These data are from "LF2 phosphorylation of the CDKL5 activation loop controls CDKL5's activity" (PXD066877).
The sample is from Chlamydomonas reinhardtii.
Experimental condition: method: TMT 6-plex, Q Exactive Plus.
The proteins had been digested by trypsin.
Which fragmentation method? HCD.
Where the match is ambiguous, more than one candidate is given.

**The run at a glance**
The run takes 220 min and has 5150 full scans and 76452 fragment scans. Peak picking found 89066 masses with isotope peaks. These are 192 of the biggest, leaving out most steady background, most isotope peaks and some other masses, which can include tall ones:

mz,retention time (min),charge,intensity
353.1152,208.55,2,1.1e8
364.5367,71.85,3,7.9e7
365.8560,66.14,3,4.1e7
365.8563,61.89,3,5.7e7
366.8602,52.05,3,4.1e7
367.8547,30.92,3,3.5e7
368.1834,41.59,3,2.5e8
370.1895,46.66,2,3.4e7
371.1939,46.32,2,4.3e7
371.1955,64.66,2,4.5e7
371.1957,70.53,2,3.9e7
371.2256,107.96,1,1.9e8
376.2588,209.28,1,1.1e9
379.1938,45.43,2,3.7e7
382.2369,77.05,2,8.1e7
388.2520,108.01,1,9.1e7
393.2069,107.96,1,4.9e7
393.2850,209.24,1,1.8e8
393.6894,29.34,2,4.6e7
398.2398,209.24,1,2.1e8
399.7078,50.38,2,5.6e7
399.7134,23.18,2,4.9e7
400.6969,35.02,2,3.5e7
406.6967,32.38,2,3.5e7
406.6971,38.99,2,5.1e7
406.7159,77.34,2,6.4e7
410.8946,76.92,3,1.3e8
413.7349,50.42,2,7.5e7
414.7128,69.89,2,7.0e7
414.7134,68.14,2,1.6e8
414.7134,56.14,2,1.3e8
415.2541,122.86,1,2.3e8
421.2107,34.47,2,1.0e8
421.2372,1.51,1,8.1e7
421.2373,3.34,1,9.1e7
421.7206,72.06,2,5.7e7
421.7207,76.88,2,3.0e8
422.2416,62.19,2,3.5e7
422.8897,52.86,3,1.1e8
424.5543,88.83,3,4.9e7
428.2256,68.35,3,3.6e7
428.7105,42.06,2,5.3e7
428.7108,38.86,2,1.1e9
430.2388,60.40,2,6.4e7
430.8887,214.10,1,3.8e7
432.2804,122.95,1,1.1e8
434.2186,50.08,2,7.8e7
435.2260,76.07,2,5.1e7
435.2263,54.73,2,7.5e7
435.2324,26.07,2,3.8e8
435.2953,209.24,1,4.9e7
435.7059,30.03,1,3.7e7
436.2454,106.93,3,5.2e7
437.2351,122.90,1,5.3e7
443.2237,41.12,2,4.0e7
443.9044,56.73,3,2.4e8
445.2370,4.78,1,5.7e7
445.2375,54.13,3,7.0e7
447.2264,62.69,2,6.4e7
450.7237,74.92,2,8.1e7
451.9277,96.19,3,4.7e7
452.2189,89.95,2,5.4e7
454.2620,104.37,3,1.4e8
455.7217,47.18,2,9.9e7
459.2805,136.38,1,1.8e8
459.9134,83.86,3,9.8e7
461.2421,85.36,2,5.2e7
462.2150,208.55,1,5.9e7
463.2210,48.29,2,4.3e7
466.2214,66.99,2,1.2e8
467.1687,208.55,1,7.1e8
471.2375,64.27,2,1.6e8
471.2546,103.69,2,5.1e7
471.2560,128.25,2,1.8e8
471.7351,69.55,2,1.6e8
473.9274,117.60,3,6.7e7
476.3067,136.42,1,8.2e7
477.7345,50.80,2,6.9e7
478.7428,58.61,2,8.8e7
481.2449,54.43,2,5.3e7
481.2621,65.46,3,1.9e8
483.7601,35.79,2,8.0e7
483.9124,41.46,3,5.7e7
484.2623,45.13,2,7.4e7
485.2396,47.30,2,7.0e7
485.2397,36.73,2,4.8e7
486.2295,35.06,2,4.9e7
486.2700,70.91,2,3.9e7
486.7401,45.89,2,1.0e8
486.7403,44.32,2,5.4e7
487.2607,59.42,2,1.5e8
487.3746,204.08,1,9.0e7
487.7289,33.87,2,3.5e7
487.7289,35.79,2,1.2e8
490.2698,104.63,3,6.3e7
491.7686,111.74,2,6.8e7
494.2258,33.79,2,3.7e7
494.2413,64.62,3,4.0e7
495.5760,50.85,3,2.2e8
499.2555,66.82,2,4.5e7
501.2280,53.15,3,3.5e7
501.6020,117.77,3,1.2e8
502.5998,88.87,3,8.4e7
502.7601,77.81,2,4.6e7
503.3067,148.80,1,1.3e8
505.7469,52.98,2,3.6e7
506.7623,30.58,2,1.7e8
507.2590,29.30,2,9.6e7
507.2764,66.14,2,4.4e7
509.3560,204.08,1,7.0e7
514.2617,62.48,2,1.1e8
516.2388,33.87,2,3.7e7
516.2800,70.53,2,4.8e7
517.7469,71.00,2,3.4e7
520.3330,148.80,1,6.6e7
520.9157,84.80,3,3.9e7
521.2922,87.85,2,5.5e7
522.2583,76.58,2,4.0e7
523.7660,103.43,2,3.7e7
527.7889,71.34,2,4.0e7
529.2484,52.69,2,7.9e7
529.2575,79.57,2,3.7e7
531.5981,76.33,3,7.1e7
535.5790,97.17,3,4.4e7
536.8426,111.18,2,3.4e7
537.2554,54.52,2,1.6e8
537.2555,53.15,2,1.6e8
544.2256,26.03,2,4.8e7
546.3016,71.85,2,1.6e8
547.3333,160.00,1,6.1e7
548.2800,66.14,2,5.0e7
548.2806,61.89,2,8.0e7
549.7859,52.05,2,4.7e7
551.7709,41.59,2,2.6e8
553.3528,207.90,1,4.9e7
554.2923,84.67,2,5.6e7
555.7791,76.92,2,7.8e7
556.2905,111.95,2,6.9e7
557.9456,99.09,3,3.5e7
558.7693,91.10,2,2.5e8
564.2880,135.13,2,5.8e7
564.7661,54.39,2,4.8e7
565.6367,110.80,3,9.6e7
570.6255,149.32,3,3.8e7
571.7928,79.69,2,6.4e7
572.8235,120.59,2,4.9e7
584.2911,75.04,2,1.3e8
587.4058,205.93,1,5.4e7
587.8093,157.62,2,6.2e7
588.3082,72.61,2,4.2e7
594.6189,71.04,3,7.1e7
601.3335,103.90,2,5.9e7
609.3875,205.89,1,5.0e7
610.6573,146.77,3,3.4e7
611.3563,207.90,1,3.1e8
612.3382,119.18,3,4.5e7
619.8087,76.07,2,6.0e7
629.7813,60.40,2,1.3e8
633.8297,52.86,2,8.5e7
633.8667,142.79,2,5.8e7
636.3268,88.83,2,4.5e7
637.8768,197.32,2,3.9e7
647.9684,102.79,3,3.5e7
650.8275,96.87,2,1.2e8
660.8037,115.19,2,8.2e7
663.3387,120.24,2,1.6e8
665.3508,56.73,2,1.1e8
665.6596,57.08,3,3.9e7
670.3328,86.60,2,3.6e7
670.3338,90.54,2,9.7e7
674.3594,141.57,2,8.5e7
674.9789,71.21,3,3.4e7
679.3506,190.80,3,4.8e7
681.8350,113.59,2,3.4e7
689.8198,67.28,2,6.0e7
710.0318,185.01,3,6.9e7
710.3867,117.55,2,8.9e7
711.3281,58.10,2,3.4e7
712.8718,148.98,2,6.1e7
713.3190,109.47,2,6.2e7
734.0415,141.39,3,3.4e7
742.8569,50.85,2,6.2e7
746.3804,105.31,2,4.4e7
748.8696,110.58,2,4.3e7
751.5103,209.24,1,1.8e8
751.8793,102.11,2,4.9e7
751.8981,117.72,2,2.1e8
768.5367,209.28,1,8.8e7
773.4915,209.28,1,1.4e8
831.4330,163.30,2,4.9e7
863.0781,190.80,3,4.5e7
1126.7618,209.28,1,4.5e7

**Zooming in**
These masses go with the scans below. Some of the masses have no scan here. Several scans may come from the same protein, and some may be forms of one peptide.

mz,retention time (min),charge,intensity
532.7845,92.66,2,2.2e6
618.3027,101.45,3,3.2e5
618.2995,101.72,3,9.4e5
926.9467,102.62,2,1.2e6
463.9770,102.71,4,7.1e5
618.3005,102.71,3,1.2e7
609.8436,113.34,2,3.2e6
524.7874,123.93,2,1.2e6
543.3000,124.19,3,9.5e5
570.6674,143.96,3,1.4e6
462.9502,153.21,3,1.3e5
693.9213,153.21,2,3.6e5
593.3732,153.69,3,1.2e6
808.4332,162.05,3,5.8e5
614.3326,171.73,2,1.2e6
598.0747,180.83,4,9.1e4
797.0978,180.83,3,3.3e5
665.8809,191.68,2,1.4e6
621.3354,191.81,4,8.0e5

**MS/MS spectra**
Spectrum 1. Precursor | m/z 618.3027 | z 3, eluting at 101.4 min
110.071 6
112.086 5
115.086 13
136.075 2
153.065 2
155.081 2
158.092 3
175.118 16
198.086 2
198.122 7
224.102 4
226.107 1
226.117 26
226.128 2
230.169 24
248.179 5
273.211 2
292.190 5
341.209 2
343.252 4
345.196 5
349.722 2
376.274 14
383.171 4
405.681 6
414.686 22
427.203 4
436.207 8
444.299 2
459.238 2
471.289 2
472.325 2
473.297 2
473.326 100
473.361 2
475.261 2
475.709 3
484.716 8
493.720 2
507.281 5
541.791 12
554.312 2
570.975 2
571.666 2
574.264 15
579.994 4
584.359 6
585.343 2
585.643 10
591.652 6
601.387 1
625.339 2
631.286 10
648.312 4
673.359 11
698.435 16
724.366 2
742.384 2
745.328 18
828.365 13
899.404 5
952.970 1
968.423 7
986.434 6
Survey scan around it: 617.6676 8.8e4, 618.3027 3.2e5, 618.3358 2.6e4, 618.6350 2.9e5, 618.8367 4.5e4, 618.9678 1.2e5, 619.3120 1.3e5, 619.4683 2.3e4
Best match: (tmt)-DGGDGNT(ph)ASAPQPK(tmt) (confidence 85%); else (tmt)-DGGDGNTAS(ph)APQPK(tmt) (confidence 10%)
The peaks do not settle the modification site.
Peak identities under the best match:
ion	m/z
y2	473.326
internal PQ	226.117
tag ion	230.169
b6	745.328
y4	698.435
b4	574.264
y1	376.274
b7-H3PO4	828.365
prec-H3PO4(3+)	585.643
b5	631.286
internal PQ-CO	198.122
b9-H3PO4	986.434
y3-NH3	584.359
b8-H3PO4	899.404
b1	345.196
y4(2+)	349.722
b3	459.238
y4-NH3(2+)	341.209
y3	601.387

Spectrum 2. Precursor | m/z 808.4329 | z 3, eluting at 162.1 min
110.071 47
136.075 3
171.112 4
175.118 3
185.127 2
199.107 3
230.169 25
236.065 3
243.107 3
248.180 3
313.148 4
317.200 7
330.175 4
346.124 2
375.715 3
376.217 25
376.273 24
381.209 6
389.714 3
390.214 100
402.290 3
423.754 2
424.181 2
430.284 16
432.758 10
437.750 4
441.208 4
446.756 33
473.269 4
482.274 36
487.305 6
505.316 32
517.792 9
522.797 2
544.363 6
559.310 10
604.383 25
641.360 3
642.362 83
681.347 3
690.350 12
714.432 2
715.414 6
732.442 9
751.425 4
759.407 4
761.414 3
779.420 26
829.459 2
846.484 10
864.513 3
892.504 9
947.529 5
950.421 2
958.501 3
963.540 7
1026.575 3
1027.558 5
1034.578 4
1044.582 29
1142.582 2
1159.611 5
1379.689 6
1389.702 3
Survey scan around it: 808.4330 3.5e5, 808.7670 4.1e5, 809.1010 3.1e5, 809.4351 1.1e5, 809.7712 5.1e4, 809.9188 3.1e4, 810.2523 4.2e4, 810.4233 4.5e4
Best match: (tmt)-SLPDHLAATEDPTNQVEK(tmt) (confidence 99%)
Peak identities:
ion	m/z
b5(2+)	390.214
b4	642.362
immonium H	110.071
b7(2+)	482.274
b6(2+)	446.756
y2	505.316
y7	1044.582
b5	779.420
y3	604.383
tag ion	230.169
y1	376.273
b2	430.284
b11(2+)	690.350
b9-H2O(2+)	559.310
y5	846.484
y4	732.442
b8(2+)	517.792
b6	892.504
b7	963.540
b1	317.200
b11	1379.689
b5-H2O(2+)	381.209
y4-NH3	715.414
y2-H2O	487.305
y6	947.529
y7-NH3	1027.558
y8	1159.611
b6-H2O(2+)	437.750
a5	751.425
internal PTN	313.148
b7-H2O(2+)	473.269
b8	1034.578
internal PT-CO	171.112
internal PTNQ	441.208
internal NQ	243.107
a2	402.290
b5-H2O	761.414
internal PT	199.107
a6	864.513
y7-H2O	1026.575
y10	1389.702
b11-H2O(2+)	681.347
y7(2+)	522.797
y5-NH3	829.459
internal TED	346.124
y4-H2O	714.432
y8-NH3	1142.582
internal LA	185.127

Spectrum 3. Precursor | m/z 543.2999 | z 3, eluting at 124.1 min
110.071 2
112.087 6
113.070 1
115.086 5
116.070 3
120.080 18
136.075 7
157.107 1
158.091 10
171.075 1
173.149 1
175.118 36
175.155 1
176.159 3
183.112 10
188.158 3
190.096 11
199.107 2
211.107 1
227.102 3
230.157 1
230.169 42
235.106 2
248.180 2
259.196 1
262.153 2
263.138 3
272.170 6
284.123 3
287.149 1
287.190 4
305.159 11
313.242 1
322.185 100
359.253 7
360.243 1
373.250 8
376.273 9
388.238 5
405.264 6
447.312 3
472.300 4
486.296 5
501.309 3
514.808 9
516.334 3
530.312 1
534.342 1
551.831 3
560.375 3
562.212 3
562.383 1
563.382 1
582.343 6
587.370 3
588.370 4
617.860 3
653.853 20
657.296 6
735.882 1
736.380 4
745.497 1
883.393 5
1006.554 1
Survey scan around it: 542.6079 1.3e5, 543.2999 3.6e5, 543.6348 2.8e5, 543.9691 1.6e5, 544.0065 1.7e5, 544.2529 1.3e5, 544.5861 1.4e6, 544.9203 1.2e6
Best match: (tmt)-GTK(tmt)PEGYDFR (confidence 99%)
Peak identities:
ion	m/z
y2	322.185
tag ion	230.169
y1	175.118
b8(2+)	653.853
immonium F	120.080
y2-NH3	305.159
y1-NH3	158.091
b6(2+)	514.808
b3(2+)	373.250
immonium Y	136.075
immonium R-NH3	112.087
y5	657.296
b5(2+)	486.296
y7	883.393
b2	388.238
b1	287.190
internal PEGYD	562.212
internal PE	227.102
internal PEG	284.123
internal PE-CO	199.107
a1	259.196
a2	360.243
y1-H2O	157.107
b3	745.497

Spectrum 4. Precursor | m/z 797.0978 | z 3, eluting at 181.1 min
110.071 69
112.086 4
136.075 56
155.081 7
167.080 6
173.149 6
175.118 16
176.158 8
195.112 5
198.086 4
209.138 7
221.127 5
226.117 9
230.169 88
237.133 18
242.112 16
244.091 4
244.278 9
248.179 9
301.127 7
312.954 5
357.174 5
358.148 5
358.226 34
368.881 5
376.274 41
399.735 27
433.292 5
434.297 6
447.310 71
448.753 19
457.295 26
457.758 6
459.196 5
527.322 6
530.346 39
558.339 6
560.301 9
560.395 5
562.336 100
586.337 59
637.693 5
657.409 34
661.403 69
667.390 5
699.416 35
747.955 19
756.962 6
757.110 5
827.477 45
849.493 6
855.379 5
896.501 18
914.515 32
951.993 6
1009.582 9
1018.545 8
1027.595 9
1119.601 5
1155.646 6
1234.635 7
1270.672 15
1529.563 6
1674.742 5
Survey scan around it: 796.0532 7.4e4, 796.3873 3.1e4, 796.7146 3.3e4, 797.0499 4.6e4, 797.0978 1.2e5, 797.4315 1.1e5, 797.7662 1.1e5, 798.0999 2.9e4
Best match: (tmt)-QVELQSLQDTGYHVDAK(tmt) (confidence 99%)
Peak identities:
ion	m/z
y3	562.336
tag ion	230.169
y2	447.310
immonium H	110.071
y4	661.403
b3	586.337
immonium Y	136.075
b5	827.477
y1	376.274
b4	699.416
b1	358.226
b6	914.515
y5(2+)	399.735
b2	457.295
internal HV	237.133
b6-H2O	896.501
b9	1270.672
y8(2+)	560.301
b7	1027.595
b7-H2O	1009.582
y7	1018.545
internal YH	301.127
internal HV-CO	209.138
b8	1155.646
a3	558.339
internal LQD	357.174
internal GYH	358.148
internal TGYH	459.196
y8	1119.601
internal QD	244.091

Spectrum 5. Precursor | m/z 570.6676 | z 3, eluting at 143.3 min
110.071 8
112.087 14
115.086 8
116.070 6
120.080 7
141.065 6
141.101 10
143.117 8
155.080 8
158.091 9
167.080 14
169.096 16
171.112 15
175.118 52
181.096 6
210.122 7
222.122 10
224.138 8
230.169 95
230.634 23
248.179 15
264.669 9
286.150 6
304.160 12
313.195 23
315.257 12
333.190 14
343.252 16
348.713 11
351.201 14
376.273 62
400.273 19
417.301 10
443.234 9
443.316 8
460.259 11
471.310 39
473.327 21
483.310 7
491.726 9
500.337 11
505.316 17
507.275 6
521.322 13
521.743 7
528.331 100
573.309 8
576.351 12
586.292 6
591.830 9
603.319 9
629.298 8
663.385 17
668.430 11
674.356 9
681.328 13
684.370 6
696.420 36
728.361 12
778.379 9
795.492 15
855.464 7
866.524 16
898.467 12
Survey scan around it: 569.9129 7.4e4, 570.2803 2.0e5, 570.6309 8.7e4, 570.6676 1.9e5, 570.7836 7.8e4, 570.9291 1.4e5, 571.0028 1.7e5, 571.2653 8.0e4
Best match: (tmt)-LGQPAVAVVADRER (confidence 99%)
Peak identities:
ion	m/z
b3	528.331
tag ion	230.169
y1	175.118
b5	696.420
y3(2+)	230.634
b2	400.273
b7	866.524
b1	343.252
b6	795.492
immonium R-NH3	112.087
a1	315.257
y6-NH3	728.361
y8-NH3	898.467
y2	304.160
a3	500.337
y3	460.259
a5	668.430
y3-NH3(2+)	222.122
y1-NH3	158.091
y3-NH3	443.234
y11(2+)	591.830
y5-NH3	629.298
y13(2+)	684.370
y2-H2O	286.150

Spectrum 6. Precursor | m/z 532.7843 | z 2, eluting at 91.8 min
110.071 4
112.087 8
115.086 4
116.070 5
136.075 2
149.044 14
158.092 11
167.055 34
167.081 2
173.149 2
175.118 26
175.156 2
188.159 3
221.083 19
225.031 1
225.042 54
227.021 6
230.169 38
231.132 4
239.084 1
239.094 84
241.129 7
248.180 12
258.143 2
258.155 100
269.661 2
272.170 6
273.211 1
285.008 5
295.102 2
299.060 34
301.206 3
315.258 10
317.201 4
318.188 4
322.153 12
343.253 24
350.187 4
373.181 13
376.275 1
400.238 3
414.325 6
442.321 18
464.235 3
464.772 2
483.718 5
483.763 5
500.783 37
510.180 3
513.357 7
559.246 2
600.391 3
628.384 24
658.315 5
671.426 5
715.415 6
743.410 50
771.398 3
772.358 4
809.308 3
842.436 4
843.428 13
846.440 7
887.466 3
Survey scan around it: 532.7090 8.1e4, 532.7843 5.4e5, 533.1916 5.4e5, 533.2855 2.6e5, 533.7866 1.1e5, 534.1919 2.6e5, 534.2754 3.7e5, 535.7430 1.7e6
Best match: (tmt)-LVADDM(ox)R (confidence 99%)
Peak identities:
ion	m/z
y2-CH4SO	258.155
b5	743.410
tag ion	230.169
prec-CH4SO(2+)	500.783
y1	175.118
b4	628.384
b1	343.253
b2	442.321
y3-CH4SO	373.181
y2	322.153
y1-NH3	158.092
a1	315.258
immonium R-NH3	112.087
b3	513.357
a5	715.415
a2	414.325
y6-CH4SO	658.315
a4	600.391
y5-CH4SO	559.246

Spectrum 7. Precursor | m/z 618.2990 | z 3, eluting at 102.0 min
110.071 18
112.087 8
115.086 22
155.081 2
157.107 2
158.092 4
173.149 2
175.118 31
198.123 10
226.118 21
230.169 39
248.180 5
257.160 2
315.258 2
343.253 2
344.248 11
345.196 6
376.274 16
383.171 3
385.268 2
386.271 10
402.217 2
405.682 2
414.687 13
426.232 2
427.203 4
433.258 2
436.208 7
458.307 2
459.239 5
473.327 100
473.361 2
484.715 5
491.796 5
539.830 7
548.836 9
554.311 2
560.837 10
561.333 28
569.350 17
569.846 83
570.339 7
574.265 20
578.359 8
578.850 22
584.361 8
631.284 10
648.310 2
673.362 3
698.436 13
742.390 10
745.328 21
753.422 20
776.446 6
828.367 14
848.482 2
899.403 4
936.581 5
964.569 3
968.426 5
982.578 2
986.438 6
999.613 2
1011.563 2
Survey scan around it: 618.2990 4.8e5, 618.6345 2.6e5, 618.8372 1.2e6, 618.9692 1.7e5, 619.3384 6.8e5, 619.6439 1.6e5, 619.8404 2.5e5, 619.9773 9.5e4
The same precursor as scan 1. Recurring here: scan 1's b1, b3, b4, b5, b6, y1, y2 and y4.
Best match: (tmt)-DGGDGNT(ph)ASAPQPK(tmt) (confidence 85%); else (tmt)-DGGDGNTAS(ph)APQPK(tmt) (confidence 10%)
The peaks do not settle the modification site.
Peak identities under the best match:
ion	m/z
y2	473.327
tag ion	230.169
b6	745.328
b4	574.265
y1	376.274
b7-H3PO4	828.367
y4	698.436
b5	631.284
y3-NH3	584.361
b1	345.196
b9-H3PO4	986.438
b3	459.239
b8-H3PO4	899.403
b2	402.217

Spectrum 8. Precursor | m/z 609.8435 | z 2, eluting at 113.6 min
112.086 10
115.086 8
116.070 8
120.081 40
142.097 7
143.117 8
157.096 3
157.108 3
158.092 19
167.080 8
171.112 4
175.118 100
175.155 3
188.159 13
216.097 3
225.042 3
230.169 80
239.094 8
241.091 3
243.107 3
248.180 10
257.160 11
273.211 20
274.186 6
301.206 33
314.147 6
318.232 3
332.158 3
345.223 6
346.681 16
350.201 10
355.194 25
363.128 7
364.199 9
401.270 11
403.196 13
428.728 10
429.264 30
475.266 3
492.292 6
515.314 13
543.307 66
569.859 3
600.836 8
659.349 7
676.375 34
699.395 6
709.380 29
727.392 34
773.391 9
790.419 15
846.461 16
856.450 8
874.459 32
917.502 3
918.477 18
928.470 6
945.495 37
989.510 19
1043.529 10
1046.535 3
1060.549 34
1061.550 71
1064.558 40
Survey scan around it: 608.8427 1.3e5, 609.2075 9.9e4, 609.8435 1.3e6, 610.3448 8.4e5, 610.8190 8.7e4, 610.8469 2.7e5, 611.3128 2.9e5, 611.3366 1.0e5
Best match: (tmt)-AQNPSFAVR (confidence 99%)
Peak identities:
ion	m/z
y1	175.118
tag ion	230.169
b3	543.307
immonium F	120.081
b7	945.495
y6	676.375
b5	727.392
b1	301.206
b6	874.459
b2	429.264
b5-H2O	709.380
a1	273.211
y1-NH3	158.092
y8	918.477
a6	846.461
y7	790.419
internal PSFA	403.196
a3	515.314
a2	401.270
y2-NH3	257.160
immonium R-NH3	112.086
y7-NH3	773.391
prec-H2O(2+)	600.836
internal AV-CO	143.117
b6-H2O	856.450
y6-NH3	659.349
a5	699.395
internal PSF-H2O	314.147
y3	345.223
y2	274.186
y4	492.292
b7-NH3	928.470
internal AV	171.112
internal PSF	332.158
a7	917.502
y4-NH3	475.266
internal QN	243.107
y1-H2O	157.108

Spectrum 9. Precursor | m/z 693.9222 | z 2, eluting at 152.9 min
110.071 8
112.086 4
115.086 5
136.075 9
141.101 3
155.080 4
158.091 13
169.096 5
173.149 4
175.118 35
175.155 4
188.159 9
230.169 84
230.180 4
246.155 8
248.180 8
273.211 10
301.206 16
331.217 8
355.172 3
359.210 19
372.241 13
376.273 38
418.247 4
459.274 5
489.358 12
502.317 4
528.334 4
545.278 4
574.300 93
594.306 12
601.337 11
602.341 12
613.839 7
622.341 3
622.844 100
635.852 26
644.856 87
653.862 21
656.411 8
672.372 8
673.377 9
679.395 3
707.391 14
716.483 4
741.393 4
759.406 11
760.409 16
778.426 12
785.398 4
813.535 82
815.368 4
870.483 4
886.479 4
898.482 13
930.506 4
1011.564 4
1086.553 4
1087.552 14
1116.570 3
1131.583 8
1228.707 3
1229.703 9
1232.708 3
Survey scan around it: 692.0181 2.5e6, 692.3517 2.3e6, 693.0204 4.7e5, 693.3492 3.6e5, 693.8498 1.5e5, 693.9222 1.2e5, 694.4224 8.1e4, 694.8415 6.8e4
Best match: (tmt)-AASDPGGLLK(tmt) (confidence 99%)
Peak identities:
ion	m/z
b4	574.300
tag ion	230.169
y6	813.535
y1	376.273
b1	301.206
b2	372.241
b8	898.482
y2	489.358
a1	273.211
b3	459.274
y5	716.483
b7	785.398
b9	1011.564
a8	870.483

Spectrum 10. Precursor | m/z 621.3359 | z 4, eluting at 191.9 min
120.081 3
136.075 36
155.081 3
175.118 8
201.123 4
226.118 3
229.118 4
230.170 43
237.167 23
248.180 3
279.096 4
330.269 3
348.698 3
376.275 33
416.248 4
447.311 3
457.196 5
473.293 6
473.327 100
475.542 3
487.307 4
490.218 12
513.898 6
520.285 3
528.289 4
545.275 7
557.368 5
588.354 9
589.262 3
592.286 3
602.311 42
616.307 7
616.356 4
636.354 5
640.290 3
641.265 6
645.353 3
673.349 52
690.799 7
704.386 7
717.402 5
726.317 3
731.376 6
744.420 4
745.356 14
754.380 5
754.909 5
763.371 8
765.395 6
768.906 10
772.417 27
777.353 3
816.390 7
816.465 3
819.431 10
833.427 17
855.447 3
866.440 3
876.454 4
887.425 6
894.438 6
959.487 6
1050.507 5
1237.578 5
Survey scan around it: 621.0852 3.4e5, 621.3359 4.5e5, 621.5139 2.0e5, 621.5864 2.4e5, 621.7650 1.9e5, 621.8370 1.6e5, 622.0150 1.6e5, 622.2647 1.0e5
Best match: (tmt)-WADAVYDK(tmt)EEVEDPK(tmt) via the M+1 peak (confidence 99%)
Peak identities:
ion	m/z
y2	473.327
b4	673.349
tag ion	230.170
b3	602.311
immonium Y	136.075
y1	376.275
b5	772.417
y2(2+)	237.167
b10(2+)	833.427
b9(2+)	768.906
y3	588.354
b8(2+)	704.386
internal DK(tmt)EE	731.376
internal DK(tmt)	473.293
internal YDK(tmt)E	765.395
b7	1050.507
internal YDK(tmt)	636.354
y4	717.402
b1	416.248
internal K(tmt)E	487.307
internal YD	279.096
internal EV	229.118
internal EV-CO	201.123
a5	744.420
y10(2+)	855.447
a4	645.353
y5	816.465

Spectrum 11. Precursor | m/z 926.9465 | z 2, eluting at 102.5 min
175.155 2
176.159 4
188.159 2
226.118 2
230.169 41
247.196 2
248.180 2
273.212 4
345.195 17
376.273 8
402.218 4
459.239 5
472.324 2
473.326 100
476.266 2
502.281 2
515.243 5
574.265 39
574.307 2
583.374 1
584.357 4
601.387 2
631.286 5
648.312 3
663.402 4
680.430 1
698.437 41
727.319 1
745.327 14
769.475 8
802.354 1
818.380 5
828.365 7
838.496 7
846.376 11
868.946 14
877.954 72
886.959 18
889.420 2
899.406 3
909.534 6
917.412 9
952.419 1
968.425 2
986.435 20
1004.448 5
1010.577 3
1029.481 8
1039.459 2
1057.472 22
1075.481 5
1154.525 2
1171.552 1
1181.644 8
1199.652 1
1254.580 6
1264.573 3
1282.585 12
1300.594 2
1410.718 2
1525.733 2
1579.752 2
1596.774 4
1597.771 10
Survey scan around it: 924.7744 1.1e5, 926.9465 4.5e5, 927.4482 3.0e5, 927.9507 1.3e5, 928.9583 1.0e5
The same neutral mass as scan 7, in a different charge state and at about the same time. A modification may sit on another residue here, which would move the fragments between the two sites. Shared peaks include that scan's b2, b3, b4, b5, b6, y1, y2 and y4.
Best match: (tmt)-DGGDGNTAS(ph)APQPK(tmt) (confidence 99%)
Peak identities:
ion	m/z
y2	473.326
prec-H3PO4(2+)	877.954
y4	698.437
tag ion	230.169
b4	574.265
b10-H3PO4	1057.472
b9-H3PO4	986.435
b1	345.195
b6	745.327
b12-H3PO4	1282.585
b7	846.376
b8	917.412
y5	769.475
y1	376.273
y10-H3PO4	1181.644
y6-H3PO4	838.496
b7-H2O	828.365
y7-H3PO4	909.534
b5	631.286
a7	818.380
b3	459.239
y3-NH3	584.357
b2	402.218
b8-H2O	899.406
y8-H3PO4	1010.577
internal PQ	226.118
y13-H3PO4	1410.718
a8	889.420
y3	601.387
b11-H3PO4	1154.525
y4-H2O	680.430
y3-H2O	583.374
b6-H2O	727.319

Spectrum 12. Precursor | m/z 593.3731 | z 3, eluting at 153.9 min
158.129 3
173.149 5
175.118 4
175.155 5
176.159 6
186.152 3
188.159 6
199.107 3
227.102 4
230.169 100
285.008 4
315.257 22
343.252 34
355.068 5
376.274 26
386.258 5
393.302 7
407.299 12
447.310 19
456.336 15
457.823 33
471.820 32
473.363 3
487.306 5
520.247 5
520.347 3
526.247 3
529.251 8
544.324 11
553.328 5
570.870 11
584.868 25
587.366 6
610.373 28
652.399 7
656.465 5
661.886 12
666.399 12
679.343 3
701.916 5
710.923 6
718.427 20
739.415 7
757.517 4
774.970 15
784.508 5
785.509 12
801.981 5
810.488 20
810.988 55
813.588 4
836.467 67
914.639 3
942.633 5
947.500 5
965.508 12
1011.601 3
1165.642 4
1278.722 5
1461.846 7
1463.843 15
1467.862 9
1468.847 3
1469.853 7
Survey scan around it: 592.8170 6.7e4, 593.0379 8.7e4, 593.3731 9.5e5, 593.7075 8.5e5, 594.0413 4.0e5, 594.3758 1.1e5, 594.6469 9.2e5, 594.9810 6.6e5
Best match: (tmt)-IIK(tmt)EPEYAK(tmt) (confidence 99%)
Peak identities:
ion	m/z
tag ion	230.169
y5	836.467
b1	343.252
b4(2+)	471.820
y3	610.373
y1	376.274
b6(2+)	584.868
a1	315.257
y8(2+)	718.427
y2	447.310
b2	456.336
y6	965.508
y7(2+)	661.886
b7(2+)	666.399
b3(2+)	407.299
y4	739.415
prec-H2O(3+)	587.366
b8(2+)	701.916
b4	942.633
internal K(tmt)E	487.306
y6-H2O	947.500
internal EP	227.102
b3	813.588
a4	914.639
b5(2+)	520.347
internal EP-CO	199.107

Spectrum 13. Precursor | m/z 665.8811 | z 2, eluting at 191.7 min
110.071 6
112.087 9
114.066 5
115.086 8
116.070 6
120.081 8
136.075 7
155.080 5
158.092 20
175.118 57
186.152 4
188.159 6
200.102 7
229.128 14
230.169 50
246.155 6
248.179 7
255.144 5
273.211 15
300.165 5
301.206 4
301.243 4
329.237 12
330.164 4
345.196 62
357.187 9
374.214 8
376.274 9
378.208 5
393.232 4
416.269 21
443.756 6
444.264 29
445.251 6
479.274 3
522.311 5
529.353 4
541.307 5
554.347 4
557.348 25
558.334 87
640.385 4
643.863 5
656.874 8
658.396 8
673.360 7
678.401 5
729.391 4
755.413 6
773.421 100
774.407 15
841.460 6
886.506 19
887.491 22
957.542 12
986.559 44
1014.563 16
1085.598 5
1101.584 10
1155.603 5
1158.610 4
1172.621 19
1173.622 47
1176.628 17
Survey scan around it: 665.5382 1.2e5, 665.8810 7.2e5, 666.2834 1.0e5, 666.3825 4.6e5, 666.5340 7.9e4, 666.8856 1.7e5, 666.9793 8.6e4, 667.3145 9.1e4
Best match: (tmt)-DVLTDLAGAAR (confidence 99%)
Peak identities:
ion	m/z
b5	773.421
y6	558.334
b1	345.196
y1	175.118
tag ion	230.169
y10	986.559
b2	444.264
b3	557.348
y9	887.491
a2	416.269
y1-NH3	158.092
b6	886.506
b8	1014.563
y8	774.407
y2-NH3	229.128
b7	957.542
immonium R-NH3	112.087
y4-NH3	357.187
b4	658.396
prec-H2O(2+)	656.874
y4	374.214
y7	673.360
internal AGA	200.102
y5	445.251
b5-H2O	755.413
y2	246.155
y3-NH3	300.165
y6-NH3	541.307
b9	1085.598
b4-H2O	640.385
internal LTD	330.164
a3	529.353

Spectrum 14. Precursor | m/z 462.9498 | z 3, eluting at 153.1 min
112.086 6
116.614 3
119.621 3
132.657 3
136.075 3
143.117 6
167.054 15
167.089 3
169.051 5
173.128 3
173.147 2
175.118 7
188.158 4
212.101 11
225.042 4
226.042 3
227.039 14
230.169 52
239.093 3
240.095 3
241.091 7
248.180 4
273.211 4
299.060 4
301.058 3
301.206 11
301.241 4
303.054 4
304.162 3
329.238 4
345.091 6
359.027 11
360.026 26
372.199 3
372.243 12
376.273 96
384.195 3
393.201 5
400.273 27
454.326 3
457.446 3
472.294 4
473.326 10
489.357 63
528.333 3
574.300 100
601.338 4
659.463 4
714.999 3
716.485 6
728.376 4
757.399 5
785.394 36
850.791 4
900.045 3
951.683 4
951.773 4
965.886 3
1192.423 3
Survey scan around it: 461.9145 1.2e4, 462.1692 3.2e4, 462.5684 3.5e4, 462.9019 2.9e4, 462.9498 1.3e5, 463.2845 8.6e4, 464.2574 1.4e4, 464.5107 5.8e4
The same neutral mass as scan 9, at another charge and at about the same time. The peaks in common include that scan's b1, b2, b4, b7, y1, y2 and y5.
Best match: (tmt)-AASDPGGLLK(tmt) (confidence 99%)
Peak identities:
ion	m/z
b4	574.300
y1	376.273
y2	489.357
tag ion	230.169
b7	785.394
b2	372.243
b1	301.206
internal PGG	212.101
y5	716.485
a7	757.399
y4	659.463
b6	728.376
a1	273.211

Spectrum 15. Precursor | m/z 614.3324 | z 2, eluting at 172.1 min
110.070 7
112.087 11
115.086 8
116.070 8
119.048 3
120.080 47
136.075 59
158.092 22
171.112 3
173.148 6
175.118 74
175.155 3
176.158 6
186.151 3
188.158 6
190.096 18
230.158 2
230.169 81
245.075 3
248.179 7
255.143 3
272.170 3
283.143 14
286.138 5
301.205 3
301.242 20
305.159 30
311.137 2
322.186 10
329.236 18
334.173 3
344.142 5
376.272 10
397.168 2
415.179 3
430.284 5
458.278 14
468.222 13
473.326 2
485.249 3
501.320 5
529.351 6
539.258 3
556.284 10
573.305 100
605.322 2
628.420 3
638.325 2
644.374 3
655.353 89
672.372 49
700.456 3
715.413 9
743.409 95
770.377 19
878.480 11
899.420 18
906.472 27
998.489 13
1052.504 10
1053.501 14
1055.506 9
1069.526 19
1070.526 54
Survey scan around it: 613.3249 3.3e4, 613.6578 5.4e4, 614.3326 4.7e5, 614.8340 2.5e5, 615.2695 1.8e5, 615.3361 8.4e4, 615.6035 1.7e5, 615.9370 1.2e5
Best match: (tmt)-VEDVAYFR (confidence 99%)
Peak identities:
ion	m/z
b3	573.305
b5	743.409
y5	655.353
tag ion	230.169
y1	175.118
immonium Y	136.075
b4	672.372
immonium F	120.080
y2-NH3	305.159
b6	906.472
y1-NH3	158.092
a1	301.242
y6	770.377
y7	899.420
b1	329.236
b2	458.278
internal YF-CO	283.143
y3-NH3	468.222
a6	878.480
immonium R-NH3	112.087
y2	322.186
y4	556.284
a5	715.413
a2	430.284
internal EDV	344.142
internal DVA	286.138
internal ED	245.075
a4	644.374
internal EDVA	415.179
internal VAY	334.173
y3	485.249
y4-NH3	539.258
internal VA	171.112
prec-H2O(2+)	605.322
y5-NH3	638.325
internal YF	311.137

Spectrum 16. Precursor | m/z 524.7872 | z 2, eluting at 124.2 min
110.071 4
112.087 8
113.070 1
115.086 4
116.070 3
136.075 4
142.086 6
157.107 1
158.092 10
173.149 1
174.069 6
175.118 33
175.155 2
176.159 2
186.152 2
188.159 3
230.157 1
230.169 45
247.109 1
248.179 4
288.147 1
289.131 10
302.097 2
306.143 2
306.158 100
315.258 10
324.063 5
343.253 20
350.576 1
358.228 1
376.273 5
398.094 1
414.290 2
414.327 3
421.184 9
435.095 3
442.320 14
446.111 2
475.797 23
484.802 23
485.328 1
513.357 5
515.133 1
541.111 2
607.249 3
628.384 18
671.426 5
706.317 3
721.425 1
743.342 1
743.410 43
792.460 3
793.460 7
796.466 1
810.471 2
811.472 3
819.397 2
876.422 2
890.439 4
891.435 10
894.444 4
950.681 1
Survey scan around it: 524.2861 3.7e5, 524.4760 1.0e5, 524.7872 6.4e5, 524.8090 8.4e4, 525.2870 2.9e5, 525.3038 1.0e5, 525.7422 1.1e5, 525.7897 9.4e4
Relative to scan 6, the neutral mass is about 15.99 Da lighter. The peaks in common include scan 6's b1, b2, b3, b4, b5 and y1. Moved by the same mass: scan 6's y2 to 306.158.
Best match: (tmt)-LVADDMR (confidence 99%)
Peak identities:
ion	m/z
y2	306.158
tag ion	230.169
b5	743.410
y1	175.118
b1	343.253
b4	628.384
b2	442.320
y2-NH3	289.131
y1-NH3	158.092
a1	315.258
y3	421.184
immonium R-NH3	112.087
b3	513.357
y6	706.317
a2	414.327
y5	607.249
internal ADD	302.097
y1-H2O	157.107
y2-H2O	288.147

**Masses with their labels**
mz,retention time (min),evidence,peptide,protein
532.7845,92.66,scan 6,(tmt)-LVADDM(ox)R,Fungal lipase-type domain-containing protein (A0A2K3DE56)
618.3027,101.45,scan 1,(tmt)-DGGDGNT(ph)ASAPQPK(tmt) (site uncertain),Fungal lipase-type domain-containing protein (A0A2K3DE56)
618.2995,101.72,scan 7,(tmt)-DGGDGNT(ph)ASAPQPK(tmt) (site uncertain),Fungal lipase-type domain-containing protein (A0A2K3DE56)
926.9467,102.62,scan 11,(tmt)-DGGDGNTAS(ph)APQPK(tmt),Fungal lipase-type domain-containing protein (A0A2K3DE56)
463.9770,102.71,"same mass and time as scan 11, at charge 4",(tmt)-DGGDGNTAS(ph)APQPK(tmt),Fungal lipase-type domain-containing protein (A0A2K3DE56)
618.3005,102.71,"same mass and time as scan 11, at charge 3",(tmt)-DGGDGNTAS(ph)APQPK(tmt),Fungal lipase-type domain-containing protein (A0A2K3DE56)
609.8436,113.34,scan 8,(tmt)-AQNPSFAVR,Fungal lipase-type domain-containing protein (A0A2K3DE56)
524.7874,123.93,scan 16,(tmt)-LVADDMR,Fungal lipase-type domain-containing protein (A0A2K3DE56)
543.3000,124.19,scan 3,(tmt)-GTK(tmt)PEGYDFR,Fungal lipase-type domain-containing protein (A0A2K3DE56)
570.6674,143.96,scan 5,(tmt)-LGQPAVAVVADRER,Fungal lipase-type domain-containing protein (A0A2K3DE56)
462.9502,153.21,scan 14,(tmt)-AASDPGGLLK(tmt),Fungal lipase-type domain-containing protein (A0A2K3DE56)
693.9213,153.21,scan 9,(tmt)-AASDPGGLLK(tmt),Fungal lipase-type domain-containing protein (A0A2K3DE56)
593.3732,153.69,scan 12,(tmt)-IIK(tmt)EPEYAK(tmt),Fungal lipase-type domain-containing protein (A0A2K3DE56)
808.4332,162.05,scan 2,(tmt)-SLPDHLAATEDPTNQVEK(tmt),Fungal lipase-type domain-containing protein (A0A2K3DE56)
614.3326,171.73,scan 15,(tmt)-VEDVAYFR,Fungal lipase-type domain-containing protein (A0A2K3DE56)
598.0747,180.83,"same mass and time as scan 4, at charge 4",(tmt)-QVELQSLQDTGYHVDAK(tmt),Fungal lipase-type domain-containing protein (A0A2K3DE56)
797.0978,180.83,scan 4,(tmt)-QVELQSLQDTGYHVDAK(tmt),Fungal lipase-type domain-containing protein (A0A2K3DE56)
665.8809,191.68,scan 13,(tmt)-DVLTDLAGAAR,Fungal lipase-type domain-containing protein (A0A2K3DE56)
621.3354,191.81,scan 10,(tmt)-WADAVYDK(tmt)EEVEDPK(tmt) via the M+1 peak,Fungal lipase-type domain-containing protein (A0A2K3DE56)

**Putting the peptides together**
- Scans 1, 2, 3, 4, 5, 6, 7, 8, 9, 10, 11, 12, 13, 14, 15 and 16: 12 peptides of Fungal lipase-type domain-containing protein (CHLRE_09g390615v5, A0A2K3DE56). These scans cover residues 11-24, 44-70, 117-148, 166-173, 178-191, 206-216, 247-255, 357-363, 368-377 and 386-395 of its 483 residues.